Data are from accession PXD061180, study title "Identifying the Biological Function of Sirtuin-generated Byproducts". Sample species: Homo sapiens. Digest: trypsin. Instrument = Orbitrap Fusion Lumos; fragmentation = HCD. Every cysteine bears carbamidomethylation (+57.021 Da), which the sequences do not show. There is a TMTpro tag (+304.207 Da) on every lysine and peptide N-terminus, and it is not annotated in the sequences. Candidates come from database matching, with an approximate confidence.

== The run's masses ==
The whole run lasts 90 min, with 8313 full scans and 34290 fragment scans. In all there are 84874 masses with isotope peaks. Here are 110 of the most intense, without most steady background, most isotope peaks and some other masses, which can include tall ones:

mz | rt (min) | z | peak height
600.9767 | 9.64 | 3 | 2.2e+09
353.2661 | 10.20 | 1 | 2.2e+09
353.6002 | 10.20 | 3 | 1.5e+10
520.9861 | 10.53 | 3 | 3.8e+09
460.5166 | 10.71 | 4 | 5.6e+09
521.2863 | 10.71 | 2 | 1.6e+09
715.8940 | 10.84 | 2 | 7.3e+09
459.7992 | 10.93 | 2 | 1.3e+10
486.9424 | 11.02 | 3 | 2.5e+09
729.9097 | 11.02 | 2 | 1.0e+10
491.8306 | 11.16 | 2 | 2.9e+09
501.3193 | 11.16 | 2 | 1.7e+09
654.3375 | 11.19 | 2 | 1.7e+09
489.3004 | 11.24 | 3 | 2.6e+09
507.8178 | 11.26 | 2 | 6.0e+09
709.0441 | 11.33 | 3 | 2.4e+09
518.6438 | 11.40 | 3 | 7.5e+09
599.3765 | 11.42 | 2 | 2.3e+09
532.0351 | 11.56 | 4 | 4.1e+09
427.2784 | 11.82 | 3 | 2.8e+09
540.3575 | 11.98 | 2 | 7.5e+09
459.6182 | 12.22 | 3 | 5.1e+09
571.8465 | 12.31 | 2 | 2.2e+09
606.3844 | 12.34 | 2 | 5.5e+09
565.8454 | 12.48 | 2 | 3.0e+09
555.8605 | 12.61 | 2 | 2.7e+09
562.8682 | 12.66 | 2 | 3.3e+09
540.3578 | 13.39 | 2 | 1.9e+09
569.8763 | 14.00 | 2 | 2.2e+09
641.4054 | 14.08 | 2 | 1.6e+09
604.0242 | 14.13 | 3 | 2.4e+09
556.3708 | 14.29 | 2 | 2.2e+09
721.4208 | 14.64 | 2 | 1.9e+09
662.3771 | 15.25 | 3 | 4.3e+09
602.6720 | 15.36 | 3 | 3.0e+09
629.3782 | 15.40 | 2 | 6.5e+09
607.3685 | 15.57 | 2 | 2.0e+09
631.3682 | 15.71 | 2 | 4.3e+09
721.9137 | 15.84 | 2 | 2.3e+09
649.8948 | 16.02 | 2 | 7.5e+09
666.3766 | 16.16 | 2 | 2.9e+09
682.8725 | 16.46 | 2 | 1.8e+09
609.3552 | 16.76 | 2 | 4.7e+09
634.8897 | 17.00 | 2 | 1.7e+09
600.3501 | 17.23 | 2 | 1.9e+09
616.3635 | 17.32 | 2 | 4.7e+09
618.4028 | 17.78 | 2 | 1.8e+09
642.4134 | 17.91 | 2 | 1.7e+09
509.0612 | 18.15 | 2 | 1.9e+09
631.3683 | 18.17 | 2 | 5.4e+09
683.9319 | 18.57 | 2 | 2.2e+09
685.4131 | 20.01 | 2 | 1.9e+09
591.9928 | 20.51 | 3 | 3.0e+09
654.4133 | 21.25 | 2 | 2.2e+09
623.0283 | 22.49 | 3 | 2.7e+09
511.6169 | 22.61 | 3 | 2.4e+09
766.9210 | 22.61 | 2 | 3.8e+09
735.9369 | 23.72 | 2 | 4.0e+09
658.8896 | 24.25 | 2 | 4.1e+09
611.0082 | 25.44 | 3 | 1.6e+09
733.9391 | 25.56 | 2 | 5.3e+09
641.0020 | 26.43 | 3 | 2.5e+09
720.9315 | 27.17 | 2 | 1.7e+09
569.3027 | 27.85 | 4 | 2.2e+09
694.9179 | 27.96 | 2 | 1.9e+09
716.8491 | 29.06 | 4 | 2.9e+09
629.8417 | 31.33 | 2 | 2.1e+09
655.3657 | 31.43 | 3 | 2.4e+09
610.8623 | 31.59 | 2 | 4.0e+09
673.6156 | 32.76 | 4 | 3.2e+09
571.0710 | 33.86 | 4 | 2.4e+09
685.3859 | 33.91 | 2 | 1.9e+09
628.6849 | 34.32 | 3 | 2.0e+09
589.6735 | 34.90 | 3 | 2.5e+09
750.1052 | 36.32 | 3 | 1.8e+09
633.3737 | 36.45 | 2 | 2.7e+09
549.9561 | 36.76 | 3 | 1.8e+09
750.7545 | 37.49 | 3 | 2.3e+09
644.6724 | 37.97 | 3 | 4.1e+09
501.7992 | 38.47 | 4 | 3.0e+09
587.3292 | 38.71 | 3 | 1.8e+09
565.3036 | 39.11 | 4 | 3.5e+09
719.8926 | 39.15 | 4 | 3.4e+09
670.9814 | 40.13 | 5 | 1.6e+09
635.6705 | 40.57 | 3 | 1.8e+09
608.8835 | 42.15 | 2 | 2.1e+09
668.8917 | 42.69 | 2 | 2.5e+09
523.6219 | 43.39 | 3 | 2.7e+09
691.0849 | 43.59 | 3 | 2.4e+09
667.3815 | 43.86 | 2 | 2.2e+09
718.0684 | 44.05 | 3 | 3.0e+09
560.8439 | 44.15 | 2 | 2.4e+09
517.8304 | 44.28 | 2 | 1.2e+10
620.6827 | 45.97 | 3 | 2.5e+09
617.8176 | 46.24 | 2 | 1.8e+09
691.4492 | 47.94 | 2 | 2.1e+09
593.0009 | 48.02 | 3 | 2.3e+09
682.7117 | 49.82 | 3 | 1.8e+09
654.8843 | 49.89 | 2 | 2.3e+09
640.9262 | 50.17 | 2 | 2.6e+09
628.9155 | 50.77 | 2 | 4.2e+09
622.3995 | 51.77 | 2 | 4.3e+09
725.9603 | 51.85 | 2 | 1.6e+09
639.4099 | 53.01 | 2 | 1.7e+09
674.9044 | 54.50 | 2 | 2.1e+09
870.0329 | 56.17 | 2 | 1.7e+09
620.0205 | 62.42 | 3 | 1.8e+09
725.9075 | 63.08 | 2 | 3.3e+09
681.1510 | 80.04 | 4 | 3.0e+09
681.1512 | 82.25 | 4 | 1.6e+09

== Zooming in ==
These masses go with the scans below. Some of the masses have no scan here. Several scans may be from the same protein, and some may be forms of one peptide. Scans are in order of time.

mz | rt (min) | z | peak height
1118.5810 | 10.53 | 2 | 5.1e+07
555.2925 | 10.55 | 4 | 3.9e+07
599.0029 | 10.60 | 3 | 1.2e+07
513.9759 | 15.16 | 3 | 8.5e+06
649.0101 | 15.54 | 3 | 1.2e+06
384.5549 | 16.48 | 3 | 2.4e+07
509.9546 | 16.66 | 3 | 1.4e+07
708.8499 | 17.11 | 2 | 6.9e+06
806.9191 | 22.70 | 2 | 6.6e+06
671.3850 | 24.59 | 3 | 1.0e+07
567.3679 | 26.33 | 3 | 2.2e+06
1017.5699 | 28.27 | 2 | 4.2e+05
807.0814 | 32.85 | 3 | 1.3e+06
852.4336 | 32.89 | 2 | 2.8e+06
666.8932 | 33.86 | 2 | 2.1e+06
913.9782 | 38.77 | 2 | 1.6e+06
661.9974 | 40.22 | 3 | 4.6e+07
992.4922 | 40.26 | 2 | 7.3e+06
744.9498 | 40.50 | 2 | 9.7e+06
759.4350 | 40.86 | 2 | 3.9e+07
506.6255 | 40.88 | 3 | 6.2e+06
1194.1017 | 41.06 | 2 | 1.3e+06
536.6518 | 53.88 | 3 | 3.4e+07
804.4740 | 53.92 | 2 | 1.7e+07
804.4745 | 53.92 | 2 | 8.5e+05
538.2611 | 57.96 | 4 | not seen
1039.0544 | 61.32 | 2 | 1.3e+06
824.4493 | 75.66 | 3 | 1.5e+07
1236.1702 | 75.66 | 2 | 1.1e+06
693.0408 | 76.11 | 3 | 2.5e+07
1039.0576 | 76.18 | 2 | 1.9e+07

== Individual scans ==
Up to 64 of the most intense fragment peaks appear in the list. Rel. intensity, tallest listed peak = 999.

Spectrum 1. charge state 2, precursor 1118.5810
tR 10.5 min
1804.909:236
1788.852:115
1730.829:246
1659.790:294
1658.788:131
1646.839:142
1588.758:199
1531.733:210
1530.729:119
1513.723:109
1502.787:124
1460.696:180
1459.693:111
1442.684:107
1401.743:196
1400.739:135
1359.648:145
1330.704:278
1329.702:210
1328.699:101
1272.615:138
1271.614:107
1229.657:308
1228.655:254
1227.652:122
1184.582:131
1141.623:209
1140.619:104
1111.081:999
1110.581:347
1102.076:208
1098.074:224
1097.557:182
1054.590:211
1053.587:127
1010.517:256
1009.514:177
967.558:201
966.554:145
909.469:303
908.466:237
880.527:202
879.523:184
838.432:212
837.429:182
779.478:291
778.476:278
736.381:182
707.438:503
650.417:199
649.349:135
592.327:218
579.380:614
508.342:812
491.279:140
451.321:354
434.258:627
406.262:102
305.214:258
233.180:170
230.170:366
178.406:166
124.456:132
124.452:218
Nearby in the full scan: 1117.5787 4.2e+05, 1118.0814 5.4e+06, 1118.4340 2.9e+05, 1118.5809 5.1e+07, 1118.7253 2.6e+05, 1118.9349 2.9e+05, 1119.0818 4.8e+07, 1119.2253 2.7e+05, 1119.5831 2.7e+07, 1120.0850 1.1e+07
Best hit: EGTGSTATSSSSTAGAAGK [99%]
Protein: Eukaryotic translation initiation factor 3 subunit H (EIF3H, O15372)
Fragment assignments: 305.21 [whole tag] | 406.26 [a1+] | 434.26 [b1+] | 451.32 [y1+] | 491.28 [b2+] | 508.34 [y2+] | 579.38 [y3+] | 592.33 [b3+] | 649.35 [b4+] | 650.42 [y4+] | 707.44 [y5+] | 736.38 [b5+] | 778.48 [y6+] | 837.43 [b6+] | 879.52 [y7+] | 880.53 [y7+ iso1] | 908.47 [b7+] | 966.55 [y8+] | 1009.51 [b8+] | 1053.59 [y9+] | 1140.62 [y10+] | 1227.65 [y11+] | 1328.70 [y12+]

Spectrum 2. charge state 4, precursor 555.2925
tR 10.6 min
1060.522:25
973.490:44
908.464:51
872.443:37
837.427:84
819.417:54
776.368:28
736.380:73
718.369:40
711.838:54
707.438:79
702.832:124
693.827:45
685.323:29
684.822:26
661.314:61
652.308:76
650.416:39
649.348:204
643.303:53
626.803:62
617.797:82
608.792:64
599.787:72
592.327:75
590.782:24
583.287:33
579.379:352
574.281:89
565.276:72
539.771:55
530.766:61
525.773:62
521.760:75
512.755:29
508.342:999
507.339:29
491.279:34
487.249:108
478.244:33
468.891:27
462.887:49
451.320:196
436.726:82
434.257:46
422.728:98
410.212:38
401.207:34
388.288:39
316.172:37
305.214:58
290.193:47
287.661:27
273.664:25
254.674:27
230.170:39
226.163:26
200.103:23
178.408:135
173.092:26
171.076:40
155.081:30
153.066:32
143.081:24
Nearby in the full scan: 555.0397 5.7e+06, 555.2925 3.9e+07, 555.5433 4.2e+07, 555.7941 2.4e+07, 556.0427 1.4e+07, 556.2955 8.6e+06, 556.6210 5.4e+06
Best hit: unknown

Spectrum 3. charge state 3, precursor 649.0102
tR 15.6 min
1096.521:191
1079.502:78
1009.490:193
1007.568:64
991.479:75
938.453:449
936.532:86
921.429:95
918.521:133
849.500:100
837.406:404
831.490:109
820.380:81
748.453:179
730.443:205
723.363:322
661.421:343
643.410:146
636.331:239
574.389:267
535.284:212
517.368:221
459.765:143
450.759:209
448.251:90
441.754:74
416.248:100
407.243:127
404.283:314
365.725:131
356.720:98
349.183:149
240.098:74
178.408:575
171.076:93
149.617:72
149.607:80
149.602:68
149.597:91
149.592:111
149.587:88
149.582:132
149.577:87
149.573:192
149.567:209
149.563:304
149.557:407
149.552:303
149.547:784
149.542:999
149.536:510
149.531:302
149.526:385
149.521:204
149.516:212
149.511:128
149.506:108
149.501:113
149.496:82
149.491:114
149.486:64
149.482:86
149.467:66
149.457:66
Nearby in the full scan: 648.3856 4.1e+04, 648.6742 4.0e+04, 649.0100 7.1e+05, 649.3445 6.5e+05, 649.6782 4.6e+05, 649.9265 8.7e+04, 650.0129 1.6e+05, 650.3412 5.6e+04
Best hit: VLGSSTSATNSTSVSSR [99%]
Protein: PCNA-associated factor (PCLAF, Q15004)
Fragment assignments: 349.18 [y3+] | 404.28 [b1+] | 448.25 [y4+] | 517.37 [b2+] | 535.28 [y5+] | 574.39 [b3+] | 636.33 [y6+] | 643.41 [b4-H2O+] | 661.42 [b4+] | 723.36 [y7+] | 730.44 [b5-H2O+] | 748.45 [b5+] | 820.38 [y8-NH3+] | 831.49 [b6-H2O+] | 837.41 [y8+] | 849.50 [b6+] | 918.52 [b7-H2O+] | 921.43 [y9-NH3+] | 936.53 [b7+] | 938.45 [y9+] | 991.48 [y10-H2O+] | 1007.57 [b8+] | 1009.49 [y10+] | 1079.50 [y11-NH3+] | 1096.52 [y11+]

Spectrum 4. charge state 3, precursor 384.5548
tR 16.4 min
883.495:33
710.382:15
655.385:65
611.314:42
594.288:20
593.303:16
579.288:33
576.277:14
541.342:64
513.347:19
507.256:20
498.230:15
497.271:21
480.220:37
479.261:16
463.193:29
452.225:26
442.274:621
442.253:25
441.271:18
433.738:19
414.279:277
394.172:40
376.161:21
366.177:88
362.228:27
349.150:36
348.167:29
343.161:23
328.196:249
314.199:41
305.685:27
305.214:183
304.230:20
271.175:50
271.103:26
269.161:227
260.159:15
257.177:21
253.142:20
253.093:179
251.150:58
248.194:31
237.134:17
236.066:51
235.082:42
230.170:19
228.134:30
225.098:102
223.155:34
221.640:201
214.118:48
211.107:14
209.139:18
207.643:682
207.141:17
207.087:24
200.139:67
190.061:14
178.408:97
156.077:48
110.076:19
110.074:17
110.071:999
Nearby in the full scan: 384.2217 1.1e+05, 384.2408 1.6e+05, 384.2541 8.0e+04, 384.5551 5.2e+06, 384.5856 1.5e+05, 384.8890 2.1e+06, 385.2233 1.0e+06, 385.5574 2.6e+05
Best hit: HVNIDHL [80%]
Protein: Eukaryotic translation initiation factor 3 subunit H (EIF3H, O15372), if the peptide is right
Fragment assignments: 110.07 [Imm-H] | 200.14 [NI-CO internal] | 214.12 [VN internal] | 221.64 [b1++] | 225.10 [DH-CO internal] | 228.13 [NI internal] | 251.15 [y2-H2O+] | 253.09 [DH internal] | 269.16 [y2+] | 271.18 [b2++] | 305.21 [whole tag] | 328.20 [b3++] | 343.16 [NID internal] | 366.18 [y3-H2O+] | 414.28 [a1+] | 433.74 [b5-NH3++] | 442.25 [b5++] | 442.27 [b1+] | 479.26 [y4-H2O+] | 480.22 [NIDH internal] | 497.27 [y4+] | 513.35 [a2+] | 541.34 [b2+] | 593.30 [y5-H2O+] | 594.29 [y5-NH3+] | 611.31 [y5+] | 655.39 [b3+] | 710.38 [y6+] | 883.50 [b5+]

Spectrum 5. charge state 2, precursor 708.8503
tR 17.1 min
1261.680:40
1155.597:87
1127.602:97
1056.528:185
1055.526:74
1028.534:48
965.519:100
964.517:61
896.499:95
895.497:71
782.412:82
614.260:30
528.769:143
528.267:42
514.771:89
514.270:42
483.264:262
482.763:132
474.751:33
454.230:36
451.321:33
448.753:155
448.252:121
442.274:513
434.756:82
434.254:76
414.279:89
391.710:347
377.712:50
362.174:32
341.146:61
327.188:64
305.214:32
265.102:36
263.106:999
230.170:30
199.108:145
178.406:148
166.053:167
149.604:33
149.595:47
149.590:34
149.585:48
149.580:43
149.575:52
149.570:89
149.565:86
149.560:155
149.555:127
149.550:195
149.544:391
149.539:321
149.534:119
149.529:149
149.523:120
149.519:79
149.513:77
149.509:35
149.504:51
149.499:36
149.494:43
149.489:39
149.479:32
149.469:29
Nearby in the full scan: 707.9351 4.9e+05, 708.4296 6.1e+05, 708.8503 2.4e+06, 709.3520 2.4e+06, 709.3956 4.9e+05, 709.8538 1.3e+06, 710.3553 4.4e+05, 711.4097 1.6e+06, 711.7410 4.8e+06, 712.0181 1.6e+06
Best hit: HPNEICVPM(+15.99) [99%]
Protein: Splicing factor 3A subunit 3 (SF3A3, Q12874)
Fragment assignments: 166.05 [y1+] | 199.11 [y2-CH4SO+] | 263.11 [y2+] | 305.21 [whole tag] | 341.15 [PNE internal] | 362.17 [y3+] | 391.71 [b4++] | 414.28 [a1+] | 442.27 [b1+] | 448.25 [b5++] | 454.23 [PNEI internal] | 528.27 [b6++] | 614.26 [PNEIC internal] | 782.41 [b4+] | 895.50 [b5+] | 1055.53 [b6+]

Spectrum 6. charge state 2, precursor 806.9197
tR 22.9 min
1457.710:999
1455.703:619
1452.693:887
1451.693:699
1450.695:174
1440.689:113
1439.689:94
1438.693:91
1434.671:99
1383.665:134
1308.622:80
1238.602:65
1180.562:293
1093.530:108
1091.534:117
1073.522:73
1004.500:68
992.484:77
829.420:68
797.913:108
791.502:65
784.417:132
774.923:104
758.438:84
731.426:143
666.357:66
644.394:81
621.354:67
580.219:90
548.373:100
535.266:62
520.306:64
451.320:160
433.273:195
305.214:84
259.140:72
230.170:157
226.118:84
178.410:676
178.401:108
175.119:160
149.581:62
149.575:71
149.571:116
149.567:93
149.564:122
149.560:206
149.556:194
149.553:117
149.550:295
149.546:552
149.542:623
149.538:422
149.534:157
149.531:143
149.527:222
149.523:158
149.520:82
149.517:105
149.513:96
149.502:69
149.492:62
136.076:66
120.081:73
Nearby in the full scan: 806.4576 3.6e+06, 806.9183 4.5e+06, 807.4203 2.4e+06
Best hit: QSTYYGSFVTR [99%]
Protein: Eukaryotic translation initiation factor 3 subunit H (EIF3H, O15372)
Fragment assignments: 120.08 [Imm-F] | 136.08 [Imm-Y] | 175.12 [y1+] | 259.14 [y2-NH3+] | 305.21 [whole tag] | 433.27 [b1+] | 520.31 [b2+] | 621.35 [b3+] | 666.36 [y6+] | 784.42 [b4+] | 797.91 [p-H2O++] | 829.42 [y7+] | 992.48 [y8+] | 1004.50 [b6+] | 1073.52 [b7-H2O+] | 1091.53 [b7+] | 1093.53 [y9+] | 1180.56 [y10+] | 1238.60 [b8+]

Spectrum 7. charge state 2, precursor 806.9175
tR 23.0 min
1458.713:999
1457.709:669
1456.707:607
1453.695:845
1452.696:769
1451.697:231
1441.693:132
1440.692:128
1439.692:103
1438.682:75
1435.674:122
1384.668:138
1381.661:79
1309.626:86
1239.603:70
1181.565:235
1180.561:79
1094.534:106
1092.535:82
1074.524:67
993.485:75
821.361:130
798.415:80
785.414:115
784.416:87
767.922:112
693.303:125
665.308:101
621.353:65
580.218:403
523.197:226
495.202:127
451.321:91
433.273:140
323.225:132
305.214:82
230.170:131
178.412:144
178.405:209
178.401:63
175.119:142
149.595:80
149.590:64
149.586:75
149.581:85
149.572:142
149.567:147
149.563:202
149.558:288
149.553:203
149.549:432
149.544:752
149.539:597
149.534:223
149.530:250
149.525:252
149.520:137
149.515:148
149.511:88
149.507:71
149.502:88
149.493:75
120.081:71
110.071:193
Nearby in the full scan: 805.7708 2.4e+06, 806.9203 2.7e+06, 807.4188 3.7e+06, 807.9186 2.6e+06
Best hit: QSTYYGSFVTR [45%]
Protein: Eukaryotic translation initiation factor 3 subunit H (EIF3H, O15372), if the peptide is right
Fragment assignments: 120.08 [Imm-F] | 175.12 [y1+] | 305.21 [whole tag] | 433.27 [b1+] | 621.35 [b3+] | 784.42 [b4+] | 1180.56 [y10+]

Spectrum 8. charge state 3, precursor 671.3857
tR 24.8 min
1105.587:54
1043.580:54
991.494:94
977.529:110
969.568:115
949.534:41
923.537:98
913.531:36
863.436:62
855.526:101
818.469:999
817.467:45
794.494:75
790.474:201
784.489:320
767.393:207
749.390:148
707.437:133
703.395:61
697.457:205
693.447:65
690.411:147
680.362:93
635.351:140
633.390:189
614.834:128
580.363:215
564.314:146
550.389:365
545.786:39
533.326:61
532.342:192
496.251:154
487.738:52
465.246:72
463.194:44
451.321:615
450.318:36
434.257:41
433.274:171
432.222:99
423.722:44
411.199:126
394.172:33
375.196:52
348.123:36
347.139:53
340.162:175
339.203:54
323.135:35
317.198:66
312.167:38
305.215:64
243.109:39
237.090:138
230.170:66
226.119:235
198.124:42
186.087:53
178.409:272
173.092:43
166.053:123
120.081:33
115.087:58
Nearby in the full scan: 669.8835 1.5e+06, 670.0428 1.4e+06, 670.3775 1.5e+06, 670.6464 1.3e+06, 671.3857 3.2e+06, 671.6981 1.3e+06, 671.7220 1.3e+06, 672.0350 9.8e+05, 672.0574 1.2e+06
Best hit: QVTGQPQNASFVK [99%]
Protein: Torsin-1A-interacting protein 1 (TOR1AIP1, Q5JTV8)
Fragment assignments: 120.08 [Imm-F] | 186.09 [GQ internal] | 198.12 [QP-CO internal] | 226.12 [QP internal] | 243.11 [QN internal] | 305.22 [whole tag] | 340.16 [PQN internal] | 411.20 [GQPQ internal] | 433.27 [b1+] | 451.32 [y1+] | 532.34 [b2+] | 550.39 [y2+] | 633.39 [b3+] | 690.41 [b4+] | 697.46 [y3+] | 784.49 [y4+] | 790.47 [a5+] | 818.47 [b5+] | 855.53 [y5+] | 969.57 [y6+] | 1043.58 [b7+]

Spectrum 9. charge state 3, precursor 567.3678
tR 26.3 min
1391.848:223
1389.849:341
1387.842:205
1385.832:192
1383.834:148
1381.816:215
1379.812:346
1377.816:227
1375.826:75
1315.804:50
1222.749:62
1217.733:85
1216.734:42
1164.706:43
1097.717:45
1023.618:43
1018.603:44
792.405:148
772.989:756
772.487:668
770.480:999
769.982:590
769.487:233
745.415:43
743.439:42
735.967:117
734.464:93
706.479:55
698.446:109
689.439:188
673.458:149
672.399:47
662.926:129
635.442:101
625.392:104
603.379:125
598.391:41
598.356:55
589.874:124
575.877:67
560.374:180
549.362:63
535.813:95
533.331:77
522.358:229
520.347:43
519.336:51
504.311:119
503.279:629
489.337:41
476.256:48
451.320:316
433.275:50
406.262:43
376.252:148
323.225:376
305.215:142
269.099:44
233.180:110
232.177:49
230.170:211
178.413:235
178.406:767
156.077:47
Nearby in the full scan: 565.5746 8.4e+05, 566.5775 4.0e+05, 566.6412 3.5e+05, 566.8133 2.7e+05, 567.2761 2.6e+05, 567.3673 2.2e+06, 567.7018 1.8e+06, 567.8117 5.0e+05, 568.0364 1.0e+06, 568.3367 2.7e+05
Best hit: QKEALAK [90%]
Protein: SEC14-like protein 2 (SEC14L2, O76054) (or a close relative)
Fragment assignments: 305.22 [whole tag] | 433.28 [b1+] | 451.32 [y1+] | 522.36 [y2+] | 533.33 [b4++] | 589.87 [b5++] | 625.39 [b6++] | 635.44 [y3+] | 706.48 [y4+]

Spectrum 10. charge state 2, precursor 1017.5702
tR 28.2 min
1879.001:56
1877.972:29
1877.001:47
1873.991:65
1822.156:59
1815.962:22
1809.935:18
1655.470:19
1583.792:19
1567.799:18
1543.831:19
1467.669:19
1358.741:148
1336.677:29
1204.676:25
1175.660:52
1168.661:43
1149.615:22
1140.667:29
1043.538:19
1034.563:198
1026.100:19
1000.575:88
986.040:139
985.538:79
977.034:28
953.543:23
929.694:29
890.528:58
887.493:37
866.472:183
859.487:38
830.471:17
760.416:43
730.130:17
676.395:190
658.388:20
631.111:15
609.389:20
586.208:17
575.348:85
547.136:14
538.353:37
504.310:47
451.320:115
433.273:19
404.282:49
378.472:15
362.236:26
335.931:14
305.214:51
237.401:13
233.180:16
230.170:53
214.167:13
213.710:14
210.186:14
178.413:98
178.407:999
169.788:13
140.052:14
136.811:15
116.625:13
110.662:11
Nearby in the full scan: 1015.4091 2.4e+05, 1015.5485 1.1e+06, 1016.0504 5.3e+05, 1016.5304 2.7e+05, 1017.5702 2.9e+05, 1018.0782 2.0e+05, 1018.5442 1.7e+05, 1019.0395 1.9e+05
Best hit: GAAATPGGLPAPCASK [99%]
Protein: Copine-7 (CPNE7, Q9UBL6)
Fragment assignments: 305.21 [whole tag] | 362.24 [b1+] | 433.27 [b2+] | 451.32 [y1+] | 504.31 [b3+] | 538.35 [y2+] | 575.35 [b4+] | 609.39 [y3+] | 658.39 [b5-H2O+] | 676.40 [b5+] | 830.47 [b7+] | 866.47 [y5+] | 887.49 [b8+] | 1000.58 [b9+] | 1034.56 [y7+] | 1140.67 [a11+] | 1168.66 [b11+] | 1204.68 [y9+] | 1358.74 [y11+]

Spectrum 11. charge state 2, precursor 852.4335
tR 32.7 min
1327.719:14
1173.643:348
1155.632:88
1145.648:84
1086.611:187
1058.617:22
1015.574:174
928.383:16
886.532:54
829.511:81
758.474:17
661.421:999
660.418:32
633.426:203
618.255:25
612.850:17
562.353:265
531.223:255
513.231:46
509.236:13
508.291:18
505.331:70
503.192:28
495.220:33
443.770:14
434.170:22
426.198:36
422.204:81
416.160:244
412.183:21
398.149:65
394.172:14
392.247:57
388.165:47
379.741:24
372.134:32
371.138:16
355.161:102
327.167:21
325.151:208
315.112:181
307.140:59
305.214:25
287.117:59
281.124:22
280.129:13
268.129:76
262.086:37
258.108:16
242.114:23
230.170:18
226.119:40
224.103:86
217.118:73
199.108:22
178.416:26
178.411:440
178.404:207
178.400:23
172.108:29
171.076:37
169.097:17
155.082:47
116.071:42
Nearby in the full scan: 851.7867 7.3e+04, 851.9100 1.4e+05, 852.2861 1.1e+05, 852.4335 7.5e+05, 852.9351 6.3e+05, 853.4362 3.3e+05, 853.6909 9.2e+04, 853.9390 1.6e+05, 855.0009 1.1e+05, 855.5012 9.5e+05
Best hit: SLGVPAGEASPGCTP [99%]
Protein: Copine-7 (CPNE7, Q9UBL6)
Fragment assignments: 116.07 [y1+] | 155.08 [PG internal] | 169.10 [PA internal] | 199.11 [y2-H2O+] | 217.12 [y2+] | 224.10 [SPG-H2O internal] | 226.12 [PAG internal] | 242.11 [SPG internal] | 258.11 [AGE internal] | 262.09 [CT internal] | 305.21 [whole tag] | 315.11 [PGC internal] | 355.16 [PAGE internal] | 392.25 [b1+] | 416.16 [y4-H2O+] | 426.20 [PAGEA internal] | 434.17 [y4+] | 505.33 [b2+] | 513.23 [PAGEAS internal] | 531.22 [y5+] | 562.35 [b3+] | 618.26 [y6+] | 633.43 [a4+] | 661.42 [b4+] | 758.47 [b5+] | 829.51 [b6+] | 886.53 [b7+] | 928.38 [y10-H2O+] | 1015.57 [b8+] | 1058.62 [a9+] | 1086.61 [b9+] | 1145.65 [a10+] | 1155.63 [b10-H2O+] | 1173.64 [b10+] | 1327.72 [b12+]

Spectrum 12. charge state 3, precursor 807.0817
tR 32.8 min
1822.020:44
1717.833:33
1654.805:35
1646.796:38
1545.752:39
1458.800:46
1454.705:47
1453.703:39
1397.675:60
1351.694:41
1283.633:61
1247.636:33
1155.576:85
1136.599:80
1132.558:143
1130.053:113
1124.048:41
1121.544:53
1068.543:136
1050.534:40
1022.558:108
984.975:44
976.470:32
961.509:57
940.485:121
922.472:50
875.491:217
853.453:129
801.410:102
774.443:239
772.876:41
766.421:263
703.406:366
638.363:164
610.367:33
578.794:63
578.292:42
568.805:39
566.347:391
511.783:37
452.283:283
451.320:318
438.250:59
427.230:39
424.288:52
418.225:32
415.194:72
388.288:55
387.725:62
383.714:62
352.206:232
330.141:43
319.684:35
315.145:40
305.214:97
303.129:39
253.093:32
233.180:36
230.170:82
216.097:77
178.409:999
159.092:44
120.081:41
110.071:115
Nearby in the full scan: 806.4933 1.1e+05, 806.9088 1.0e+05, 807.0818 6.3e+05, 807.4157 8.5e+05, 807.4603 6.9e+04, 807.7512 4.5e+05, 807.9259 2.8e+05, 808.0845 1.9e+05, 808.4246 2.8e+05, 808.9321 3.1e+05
Best hit: FWQSSQSQNFTAHDK [99%]
Protein: Torsin-1A-interacting protein 1 (TOR1AIP1, Q5JTV8)
Fragment assignments: 110.07 [Imm-H] | 120.08 [Imm-F] | 159.09 [Imm-W] | 216.10 [QS internal] | 253.09 [HD internal] | 303.13 [QSS internal] | 305.21 [whole tag] | 315.15 [WQ internal] | 330.14 [SQN internal] | 352.21 [y3++] | 387.73 [y4++] | 424.29 [a1+] | 438.25 [y5++] | 451.32 [y1+] | 452.28 [b1+] | 511.78 [y6++] | 566.35 [y2+] | 568.81 [y7++] | 610.37 [a2+] | 638.36 [b2+] | 703.41 [y3+] | 766.42 [b3+] | 774.44 [y4+] | 801.41 [p-NH3+++] | 853.45 [b4+] | 875.49 [y5+] | 922.47 [b5-H2O+] | 940.49 [b5+] | 1022.56 [y6+] | 1050.53 [b6-H2O+] | 1068.54 [b6+] | 1136.60 [y7+] | 1155.58 [b7+] | 1247.64 [y8-NH3+] | 1283.63 [b8+] | 1351.69 [y9+] | 1397.68 [b9+]

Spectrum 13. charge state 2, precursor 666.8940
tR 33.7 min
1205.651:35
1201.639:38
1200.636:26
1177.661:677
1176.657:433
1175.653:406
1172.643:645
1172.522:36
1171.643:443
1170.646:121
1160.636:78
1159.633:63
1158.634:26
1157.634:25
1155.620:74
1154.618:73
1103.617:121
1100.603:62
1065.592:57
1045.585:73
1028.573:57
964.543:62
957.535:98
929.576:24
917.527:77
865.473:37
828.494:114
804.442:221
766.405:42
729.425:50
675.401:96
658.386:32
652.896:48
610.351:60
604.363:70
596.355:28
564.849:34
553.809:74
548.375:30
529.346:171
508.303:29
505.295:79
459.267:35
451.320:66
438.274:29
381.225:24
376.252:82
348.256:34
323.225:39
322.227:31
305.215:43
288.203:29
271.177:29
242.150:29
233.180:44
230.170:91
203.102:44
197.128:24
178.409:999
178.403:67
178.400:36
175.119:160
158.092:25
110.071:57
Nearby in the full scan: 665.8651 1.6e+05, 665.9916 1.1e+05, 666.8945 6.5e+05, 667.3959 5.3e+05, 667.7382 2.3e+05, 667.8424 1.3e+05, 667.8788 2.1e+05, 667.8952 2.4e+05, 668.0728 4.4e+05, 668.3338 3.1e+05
Best hit: AEVAELQLR [99%]
Protein: Dermatan-sulfate epimerase (DSE, Q9UL01)
Fragment assignments: 158.09 [y1-NH3+] | 175.12 [y1+] | 271.18 [y2-NH3+] | 288.20 [y2+] | 305.22 [whole tag] | 348.26 [a1+] | 376.25 [b1+] | 505.30 [b2+] | 529.35 [y4+] | 604.36 [b3+] | 658.39 [y5+] | 675.40 [b4+] | 729.43 [y6+] | 804.44 [b5+] | 828.49 [y7+] | 917.53 [b6+] | 957.54 [y8+] | 1045.59 [b7+]

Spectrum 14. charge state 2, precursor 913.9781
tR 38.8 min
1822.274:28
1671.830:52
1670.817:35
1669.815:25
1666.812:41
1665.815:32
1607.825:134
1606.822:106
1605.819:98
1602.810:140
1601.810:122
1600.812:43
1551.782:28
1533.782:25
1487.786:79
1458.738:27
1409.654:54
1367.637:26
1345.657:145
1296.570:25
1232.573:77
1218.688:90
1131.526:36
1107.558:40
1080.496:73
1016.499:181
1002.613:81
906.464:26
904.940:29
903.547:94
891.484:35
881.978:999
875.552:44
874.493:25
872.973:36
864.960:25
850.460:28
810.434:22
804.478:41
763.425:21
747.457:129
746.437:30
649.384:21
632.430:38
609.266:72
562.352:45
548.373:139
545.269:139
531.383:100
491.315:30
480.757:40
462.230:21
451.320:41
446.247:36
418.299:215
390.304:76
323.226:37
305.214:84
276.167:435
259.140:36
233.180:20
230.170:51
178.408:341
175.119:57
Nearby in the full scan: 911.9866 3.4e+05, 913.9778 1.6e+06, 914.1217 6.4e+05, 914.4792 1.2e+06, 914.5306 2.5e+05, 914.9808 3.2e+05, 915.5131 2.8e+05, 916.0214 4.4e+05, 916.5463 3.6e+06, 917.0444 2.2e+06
Best hit: ILTDGVVTDM(+15.99)ADTR [99%]
Protein: Copine-7 (CPNE7, Q9UBL6)
Fragment assignments: 175.12 [y1+] | 259.14 [y2-NH3+] | 276.17 [y2+] | 305.21 [whole tag] | 390.30 [a1+] | 418.30 [b1+] | 462.23 [y4+] | 531.38 [b2+] | 545.27 [y5-CH4SO+] | 609.27 [y5+] | 632.43 [b3+] | 747.46 [b4+] | 804.48 [b5+] | 875.55 [a6+] | 881.98 [p-CH4SO++] | 903.55 [b6+] | 1002.61 [b7+] | 1016.50 [y10-CH4SO+] | 1080.50 [y10+] | 1131.53 [y11-CH4SO+] | 1218.69 [b9+] | 1232.57 [y12-CH4SO+] | 1296.57 [y12+] | 1345.66 [y13-CH4SO+] | 1409.65 [y13+] | 1487.79 [b12-CH4SO+] | 1533.78 [b12-H2O+] | 1551.78 [b12+]

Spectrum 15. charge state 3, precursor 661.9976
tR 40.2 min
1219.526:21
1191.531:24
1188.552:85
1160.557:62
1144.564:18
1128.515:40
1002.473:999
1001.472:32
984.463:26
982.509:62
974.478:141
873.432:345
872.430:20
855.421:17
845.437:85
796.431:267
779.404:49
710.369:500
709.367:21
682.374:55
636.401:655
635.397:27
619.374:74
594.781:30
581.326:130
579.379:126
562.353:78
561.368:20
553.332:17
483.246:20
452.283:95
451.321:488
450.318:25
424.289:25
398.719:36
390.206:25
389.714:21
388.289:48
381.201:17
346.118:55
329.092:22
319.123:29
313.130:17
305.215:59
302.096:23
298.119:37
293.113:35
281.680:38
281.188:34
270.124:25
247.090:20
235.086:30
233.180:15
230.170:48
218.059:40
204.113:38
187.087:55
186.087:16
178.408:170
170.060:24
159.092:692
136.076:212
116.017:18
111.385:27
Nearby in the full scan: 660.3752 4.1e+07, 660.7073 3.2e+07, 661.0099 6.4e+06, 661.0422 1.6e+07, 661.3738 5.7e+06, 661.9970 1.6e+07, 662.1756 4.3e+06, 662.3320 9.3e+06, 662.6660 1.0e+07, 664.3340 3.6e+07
Best hit: FEEYEWCGQK [99%]
Protein: E3 ubiquitin-protein ligase RNF220 (RNF220, Q5VTB9)
Fragment assignments: 136.08 [Imm-Y] | 159.09 [Imm-W] | 186.09 [GQ internal] | 218.06 [CG internal] | 281.68 [y2-NH3++] | 293.11 [EY internal] | 305.22 [whole tag] | 346.12 [CGQ internal] | 390.21 [y4-NH3++] | 398.72 [y4++] | 424.29 [a1+] | 451.32 [y1+] | 452.28 [b1+] | 483.25 [y5-NH3++] | 553.33 [a2+] | 561.37 [y2-H2O+] | 562.35 [y2-NH3+] | 579.38 [y2+] | 581.33 [b2+] | 619.37 [y3-NH3+] | 636.40 [y3+] | 682.37 [a3+] | 710.37 [b3+] | 779.40 [y4-NH3+] | 796.43 [y4+] | 845.44 [a4+] | 855.42 [b4-H2O+] | 873.43 [b4+] | 974.48 [a5+] | 982.51 [y5+] | 984.46 [b5-H2O+] | 1002.47 [b5+] | 1160.56 [a6+] | 1188.55 [b6+]

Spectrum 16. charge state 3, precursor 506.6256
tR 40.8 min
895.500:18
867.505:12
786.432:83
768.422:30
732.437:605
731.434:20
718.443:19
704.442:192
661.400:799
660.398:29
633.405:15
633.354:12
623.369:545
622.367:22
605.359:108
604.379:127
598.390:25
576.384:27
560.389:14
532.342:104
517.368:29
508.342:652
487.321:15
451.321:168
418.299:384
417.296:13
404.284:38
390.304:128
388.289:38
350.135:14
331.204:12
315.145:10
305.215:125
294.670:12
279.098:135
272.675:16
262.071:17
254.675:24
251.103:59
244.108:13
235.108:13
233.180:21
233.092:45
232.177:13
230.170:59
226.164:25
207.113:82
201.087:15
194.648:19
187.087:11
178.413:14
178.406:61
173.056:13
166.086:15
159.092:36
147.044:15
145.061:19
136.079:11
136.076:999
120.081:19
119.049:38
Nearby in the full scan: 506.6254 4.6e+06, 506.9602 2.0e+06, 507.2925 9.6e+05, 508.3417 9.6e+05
Best hit: IWGAYDGK [99%]
Protein: WD repeat-containing protein 5 (WDR5, P61964) (or a close relative)
Fragment assignments: 136.08 [Imm-Y] | 145.06 [DG-CO internal] | 159.09 [Imm-W] | 173.06 [DG internal] | 207.11 [AY-CO internal] | 226.16 [y1++] | 235.11 [AY internal] | 244.11 [WG internal] | 251.10 [YD-CO internal] | 254.68 [y2++] | 279.10 [YD internal] | 305.22 [whole tag] | 315.15 [WGA internal] | 350.14 [AYD internal] | 390.30 [a1+] | 418.30 [b1+] | 451.32 [y1+] | 508.34 [y2+] | 576.38 [a2+] | 604.38 [b2+] | 605.36 [y3-H2O+] | 623.37 [y3+] | 633.41 [a3+] | 661.40 [b3+] | 704.44 [a4+] | 732.44 [b4+] | 768.42 [y4-H2O+] | 786.43 [y4+] | 867.51 [a5+] | 895.50 [b5+]

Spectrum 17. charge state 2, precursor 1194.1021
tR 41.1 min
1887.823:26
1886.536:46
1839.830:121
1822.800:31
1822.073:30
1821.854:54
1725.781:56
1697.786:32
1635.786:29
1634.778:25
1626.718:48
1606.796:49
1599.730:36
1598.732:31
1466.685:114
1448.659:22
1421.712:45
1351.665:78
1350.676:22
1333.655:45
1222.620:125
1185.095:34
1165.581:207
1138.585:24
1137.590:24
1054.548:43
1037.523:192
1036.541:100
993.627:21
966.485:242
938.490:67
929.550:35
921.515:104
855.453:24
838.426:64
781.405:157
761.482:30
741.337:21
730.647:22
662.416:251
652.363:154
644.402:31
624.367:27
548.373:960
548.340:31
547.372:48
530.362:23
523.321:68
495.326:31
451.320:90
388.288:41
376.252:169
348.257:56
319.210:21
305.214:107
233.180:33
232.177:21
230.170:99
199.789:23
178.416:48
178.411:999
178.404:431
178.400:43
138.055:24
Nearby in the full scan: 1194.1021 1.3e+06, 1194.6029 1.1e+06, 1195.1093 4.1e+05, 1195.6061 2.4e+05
Best hit: AFEEGQAQWDCVNPK [99%]
Protein: Copine-7 (CPNE7, Q9UBL6)
Fragment assignments: 305.21 [whole tag] | 348.26 [a1+] | 376.25 [b1+] | 451.32 [y1+] | 495.33 [a2+] | 523.32 [b2+] | 530.36 [y2-H2O+] | 548.37 [y2+] | 624.37 [a3+] | 644.40 [y3-H2O+] | 652.36 [b3+] | 662.42 [y3+] | 761.48 [y4+] | 781.41 [b4+] | 838.43 [b5+] | 921.52 [y5+] | 938.49 [a6+] | 966.49 [b6+] | 1036.54 [y6+] | 1037.52 [b7+] | 1137.59 [a8+] | 1138.59 [a8+ iso1] | 1165.58 [b8+] | 1185.10 [p-H2O++] | 1222.62 [y7+] | 1333.66 [b9-H2O+] | 1350.68 [y8+] | 1351.67 [b9+] | 1421.71 [y9+] | 1466.69 [b10+] | 1598.73 [a11+] | 1599.73 [a11+ iso1] | 1606.80 [y11+] | 1626.72 [b11+] | 1697.79 [a12+] | 1725.78 [b12+] | 1822.80 [b13-NH3+] | 1839.83 [b13+]

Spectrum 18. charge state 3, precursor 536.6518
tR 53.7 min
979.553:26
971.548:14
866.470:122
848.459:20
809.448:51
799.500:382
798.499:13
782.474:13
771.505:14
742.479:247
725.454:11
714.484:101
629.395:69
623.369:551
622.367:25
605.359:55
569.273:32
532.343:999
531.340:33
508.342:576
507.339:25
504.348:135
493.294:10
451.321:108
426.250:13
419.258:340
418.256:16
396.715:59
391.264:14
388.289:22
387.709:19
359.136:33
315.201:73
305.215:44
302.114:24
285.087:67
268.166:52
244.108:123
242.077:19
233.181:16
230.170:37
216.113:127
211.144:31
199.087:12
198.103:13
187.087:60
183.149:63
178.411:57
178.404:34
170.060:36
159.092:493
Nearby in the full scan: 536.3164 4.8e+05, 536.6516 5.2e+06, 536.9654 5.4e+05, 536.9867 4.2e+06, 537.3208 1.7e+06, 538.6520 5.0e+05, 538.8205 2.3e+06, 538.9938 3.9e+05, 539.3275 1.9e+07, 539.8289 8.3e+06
Best hit: NLPLGWDGK [99%]
Protein: Splicing factor 3A subunit 3 (SF3A3, Q12874)
Fragment assignments: 159.09 [Imm-W] | 183.15 [LP-CO internal] | 211.14 [LP internal] | 216.11 [GW-CO internal] | 244.11 [GW internal] | 268.17 [PLG internal] | 302.11 [WD internal] | 305.22 [whole tag] | 359.14 [GWD internal] | 391.26 [a1+] | 396.72 [y4-NH3++] | 419.26 [b1+] | 451.32 [y1+] | 504.35 [a2+] | 508.34 [y2+] | 532.34 [b2+] | 569.27 [PLGWD internal] | 605.36 [y3-H2O+] | 623.37 [y3+] | 629.40 [b3+] | 714.48 [a4+] | 725.45 [b4-NH3+] | 742.48 [b4+] | 771.51 [a5+] | 782.47 [b5-NH3+] | 799.50 [b5+] | 809.45 [y4+] | 848.46 [y5-H2O+] | 866.47 [y5+] | 979.55 [y6+]

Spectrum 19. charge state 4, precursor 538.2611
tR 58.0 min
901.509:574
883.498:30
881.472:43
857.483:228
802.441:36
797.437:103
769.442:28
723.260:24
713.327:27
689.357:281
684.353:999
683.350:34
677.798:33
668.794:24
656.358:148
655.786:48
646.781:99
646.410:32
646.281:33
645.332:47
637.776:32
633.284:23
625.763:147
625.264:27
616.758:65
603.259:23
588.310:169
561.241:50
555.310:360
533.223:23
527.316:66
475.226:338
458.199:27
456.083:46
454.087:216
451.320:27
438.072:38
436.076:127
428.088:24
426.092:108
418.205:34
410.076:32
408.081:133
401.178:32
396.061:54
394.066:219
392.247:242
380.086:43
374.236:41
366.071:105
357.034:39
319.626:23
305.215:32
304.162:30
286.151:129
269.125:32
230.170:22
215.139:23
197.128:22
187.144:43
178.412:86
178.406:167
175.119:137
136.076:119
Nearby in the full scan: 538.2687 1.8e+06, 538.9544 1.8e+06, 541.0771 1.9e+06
Best hit: no confident match

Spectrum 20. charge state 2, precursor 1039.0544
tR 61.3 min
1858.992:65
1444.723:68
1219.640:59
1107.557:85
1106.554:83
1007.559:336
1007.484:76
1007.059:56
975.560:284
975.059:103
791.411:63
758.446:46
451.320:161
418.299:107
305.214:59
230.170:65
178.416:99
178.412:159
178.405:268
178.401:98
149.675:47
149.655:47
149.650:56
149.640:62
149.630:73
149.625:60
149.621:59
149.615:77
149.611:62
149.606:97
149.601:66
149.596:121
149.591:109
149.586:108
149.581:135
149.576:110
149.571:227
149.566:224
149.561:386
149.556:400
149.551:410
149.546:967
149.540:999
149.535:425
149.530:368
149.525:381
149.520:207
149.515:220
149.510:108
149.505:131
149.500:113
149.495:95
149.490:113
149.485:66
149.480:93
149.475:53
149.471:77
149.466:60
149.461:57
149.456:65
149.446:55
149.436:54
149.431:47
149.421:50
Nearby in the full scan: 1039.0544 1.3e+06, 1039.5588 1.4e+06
Best hit: IEEDSEVLM(+15.99)M(+15.99)IK [90%]
Protein: Protein CutA (CUTA, O60888)
Fragment assignments: 305.21 [whole tag] | 418.30 [b1+] | 451.32 [y1+] | 791.41 [b4+] | 1007.06 [p-CH4SO++] | 1007.48 [b6+] | 1106.55 [b7+] | 1107.56 [b7+ iso1] | 1219.64 [b8+]

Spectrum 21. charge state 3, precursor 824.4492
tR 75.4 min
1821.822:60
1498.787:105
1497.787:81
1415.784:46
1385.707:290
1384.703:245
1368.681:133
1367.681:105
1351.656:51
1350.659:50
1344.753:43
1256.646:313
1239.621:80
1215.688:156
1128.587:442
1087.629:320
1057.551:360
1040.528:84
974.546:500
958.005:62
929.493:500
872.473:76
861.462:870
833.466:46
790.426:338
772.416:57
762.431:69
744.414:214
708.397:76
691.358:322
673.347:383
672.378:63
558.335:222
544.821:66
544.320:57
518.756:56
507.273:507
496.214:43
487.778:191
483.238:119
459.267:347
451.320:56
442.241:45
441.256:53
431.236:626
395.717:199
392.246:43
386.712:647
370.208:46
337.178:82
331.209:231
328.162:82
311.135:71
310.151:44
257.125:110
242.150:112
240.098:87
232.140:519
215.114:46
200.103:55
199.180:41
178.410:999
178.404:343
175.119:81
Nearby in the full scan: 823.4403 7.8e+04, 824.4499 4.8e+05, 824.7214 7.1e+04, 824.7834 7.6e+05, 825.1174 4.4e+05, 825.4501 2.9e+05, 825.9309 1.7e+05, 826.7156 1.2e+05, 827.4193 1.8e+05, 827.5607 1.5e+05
Best hit: SDPSVALLQQAQGQWVQVGR [99%]
Protein: Copine-7 (CPNE7, Q9UBL6)
Fragment assignments: 175.12 [y1+] | 200.10 [QA internal] | 215.11 [y2-NH3+] | 232.14 [y2+] | 242.15 [LQ internal] | 257.13 [QQ internal] | 328.16 [QQA internal] | 331.21 [y3+] | 370.21 [LQQ internal] | 392.25 [b1+] | 441.26 [y4-H2O+] | 442.24 [y4-NH3+] | 459.27 [y4+] | 507.27 [b2+] | 558.34 [y5+] | 673.35 [b4-H2O+] | 691.36 [b4+] | 744.41 [y6+] | 762.43 [a5+] | 772.42 [b5-H2O+] | 790.43 [b5+] | 833.47 [a6+] | 861.46 [b6+] | 872.47 [y7+] | 929.49 [y8+] | 974.55 [b7+] | 1040.53 [y9-NH3+] | 1057.55 [y9+] | 1087.63 [b8+] | 1128.59 [y10+] | 1215.69 [b9+] | 1239.62 [y11-NH3+] | 1256.65 [y11+] | 1367.68 [y12-NH3+] | 1368.68 [y12-NH3+ iso1] | 1384.70 [y12+] | 1385.71 [y12+ iso1] | 1497.79 [y13+] | 1498.79 [y13+ iso1]

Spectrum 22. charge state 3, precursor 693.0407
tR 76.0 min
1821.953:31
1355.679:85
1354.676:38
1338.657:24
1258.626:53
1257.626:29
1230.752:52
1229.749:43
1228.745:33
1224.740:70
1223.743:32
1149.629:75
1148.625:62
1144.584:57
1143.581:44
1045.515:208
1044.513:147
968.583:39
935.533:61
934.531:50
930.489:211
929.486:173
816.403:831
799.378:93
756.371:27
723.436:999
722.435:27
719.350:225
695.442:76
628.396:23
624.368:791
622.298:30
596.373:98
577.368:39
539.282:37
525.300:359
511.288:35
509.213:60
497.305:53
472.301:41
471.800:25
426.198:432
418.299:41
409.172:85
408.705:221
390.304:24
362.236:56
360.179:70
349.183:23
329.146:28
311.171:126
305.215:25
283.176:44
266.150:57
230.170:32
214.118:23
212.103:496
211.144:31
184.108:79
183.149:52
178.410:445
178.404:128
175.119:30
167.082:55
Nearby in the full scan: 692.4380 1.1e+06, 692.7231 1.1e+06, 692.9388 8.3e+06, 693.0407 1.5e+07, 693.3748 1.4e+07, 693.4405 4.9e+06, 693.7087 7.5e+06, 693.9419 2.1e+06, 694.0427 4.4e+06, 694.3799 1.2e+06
Best hit: GYVVPNVDLPPLCSSR [99%]
Protein: Exosome complex component RRP43 (EXOSC8, Q96B26)
Fragment assignments: 175.12 [y1+] | 183.15 [LP-CO internal] | 184.11 [PN-CO internal] | 211.14 [LP internal] | 212.10 [PN internal] | 214.12 [NV internal] | 305.22 [whole tag] | 311.17 [VPN internal] | 329.15 [NVD internal] | 349.18 [y3+] | 360.18 [y6++] | 362.24 [b1+] | 408.71 [y7++] | 426.20 [PNVD internal] | 497.31 [a2+] | 509.21 [y4+] | 525.30 [b2+] | 539.28 [PNVDL internal] | 596.37 [a3+] | 622.30 [y5+] | 624.37 [b3+] | 695.44 [a4+] | 719.35 [y6+] | 723.44 [b4+] | 799.38 [y7-NH3+] | 816.40 [y7+] | 929.49 [y8+] | 934.53 [b6+] | 1044.51 [y9+] | 1143.58 [y10+] | 1144.58 [y10+ iso1] | 1148.63 [b8+] | 1149.63 [b8+ iso1] | 1257.63 [y11+] | 1354.68 [y12+]

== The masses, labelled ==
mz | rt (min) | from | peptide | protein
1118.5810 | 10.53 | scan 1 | EGTGSTATSSSSTAGAAGK | EIF3H
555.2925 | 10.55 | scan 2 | unknown | -
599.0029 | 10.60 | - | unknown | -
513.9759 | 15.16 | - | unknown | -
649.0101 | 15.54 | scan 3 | VLGSSTSATNSTSVSSR | PCLAF
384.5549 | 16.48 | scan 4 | HVNIDHL (uncertain) | EIF3H, if the peptide is right
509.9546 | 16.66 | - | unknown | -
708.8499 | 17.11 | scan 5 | HPNEICVPM(+15.99) | SF3A3
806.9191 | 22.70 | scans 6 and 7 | QSTYYGSFVTR | EIF3H
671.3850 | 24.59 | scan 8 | QVTGQPQNASFVK | TOR1AIP1
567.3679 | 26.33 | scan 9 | QKEALAK | SEC14L2 (or a close relative)
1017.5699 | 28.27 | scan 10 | GAAATPGGLPAPCASK | CPNE7
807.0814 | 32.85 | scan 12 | FWQSSQSQNFTAHDK | TOR1AIP1
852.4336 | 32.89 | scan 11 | SLGVPAGEASPGCTP | CPNE7
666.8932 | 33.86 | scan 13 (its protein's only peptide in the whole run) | AEVAELQLR | DSE (rests on one peptide)
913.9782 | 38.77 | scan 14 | ILTDGVVTDM(+15.99)ADTR | CPNE7
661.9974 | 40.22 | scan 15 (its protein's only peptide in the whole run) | FEEYEWCGQK | RNF220 (rests on one peptide)
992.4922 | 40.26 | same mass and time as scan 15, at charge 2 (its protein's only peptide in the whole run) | FEEYEWCGQK | RNF220 (rests on one peptide)
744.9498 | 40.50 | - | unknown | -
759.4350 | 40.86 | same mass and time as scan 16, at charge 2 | IWGAYDGK | WDR5 (or a close relative)
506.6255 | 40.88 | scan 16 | IWGAYDGK | WDR5 (or a close relative)
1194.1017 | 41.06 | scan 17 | AFEEGQAQWDCVNPK | CPNE7
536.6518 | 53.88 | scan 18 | NLPLGWDGK | SF3A3
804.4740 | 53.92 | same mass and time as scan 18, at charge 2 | NLPLGWDGK | SF3A3
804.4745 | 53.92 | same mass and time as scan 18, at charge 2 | NLPLGWDGK | SF3A3
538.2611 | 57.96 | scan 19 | unknown | -
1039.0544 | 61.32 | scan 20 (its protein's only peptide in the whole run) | IEEDSEVLM(+15.99)M(+15.99)IK | CUTA (rests on one peptide)
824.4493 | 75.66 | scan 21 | SDPSVALLQQAQGQWVQVGR | CPNE7
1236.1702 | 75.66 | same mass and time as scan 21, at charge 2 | SDPSVALLQQAQGQWVQVGR | CPNE7
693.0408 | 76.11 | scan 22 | GYVVPNVDLPPLCSSR | EXOSC8
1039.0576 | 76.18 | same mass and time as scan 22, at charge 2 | GYVVPNVDLPPLCSSR | EXOSC8

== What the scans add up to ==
- Scans 1 and 6: 2 peptides of Eukaryotic translation initiation factor 3 subunit H (EIF3H, O15372). These scans cover residues 6-24 and 121-131 of its 352 residues. Scans 4 and 7 may belong here too.
- Scans 5 and 18: 2 peptides of Splicing factor 3A subunit 3 (SF3A3, Q12874). These scans cover residues 98-106 and 382-390 of its 501 residues.
- Scans 8 and 12: 2 peptides of Torsin-1A-interacting protein 1 (TOR1AIP1, Q5JTV8). These scans cover residues 260-274 and 322-334 of its 583 residues.
- Scans 10, 11, 14, 17 and 21: 5 peptides of Copine-7 (CPNE7, Q9UBL6). These scans cover residues 8-23, 42-61, 330-344, 516-529 and 619-633 of its 633 residues.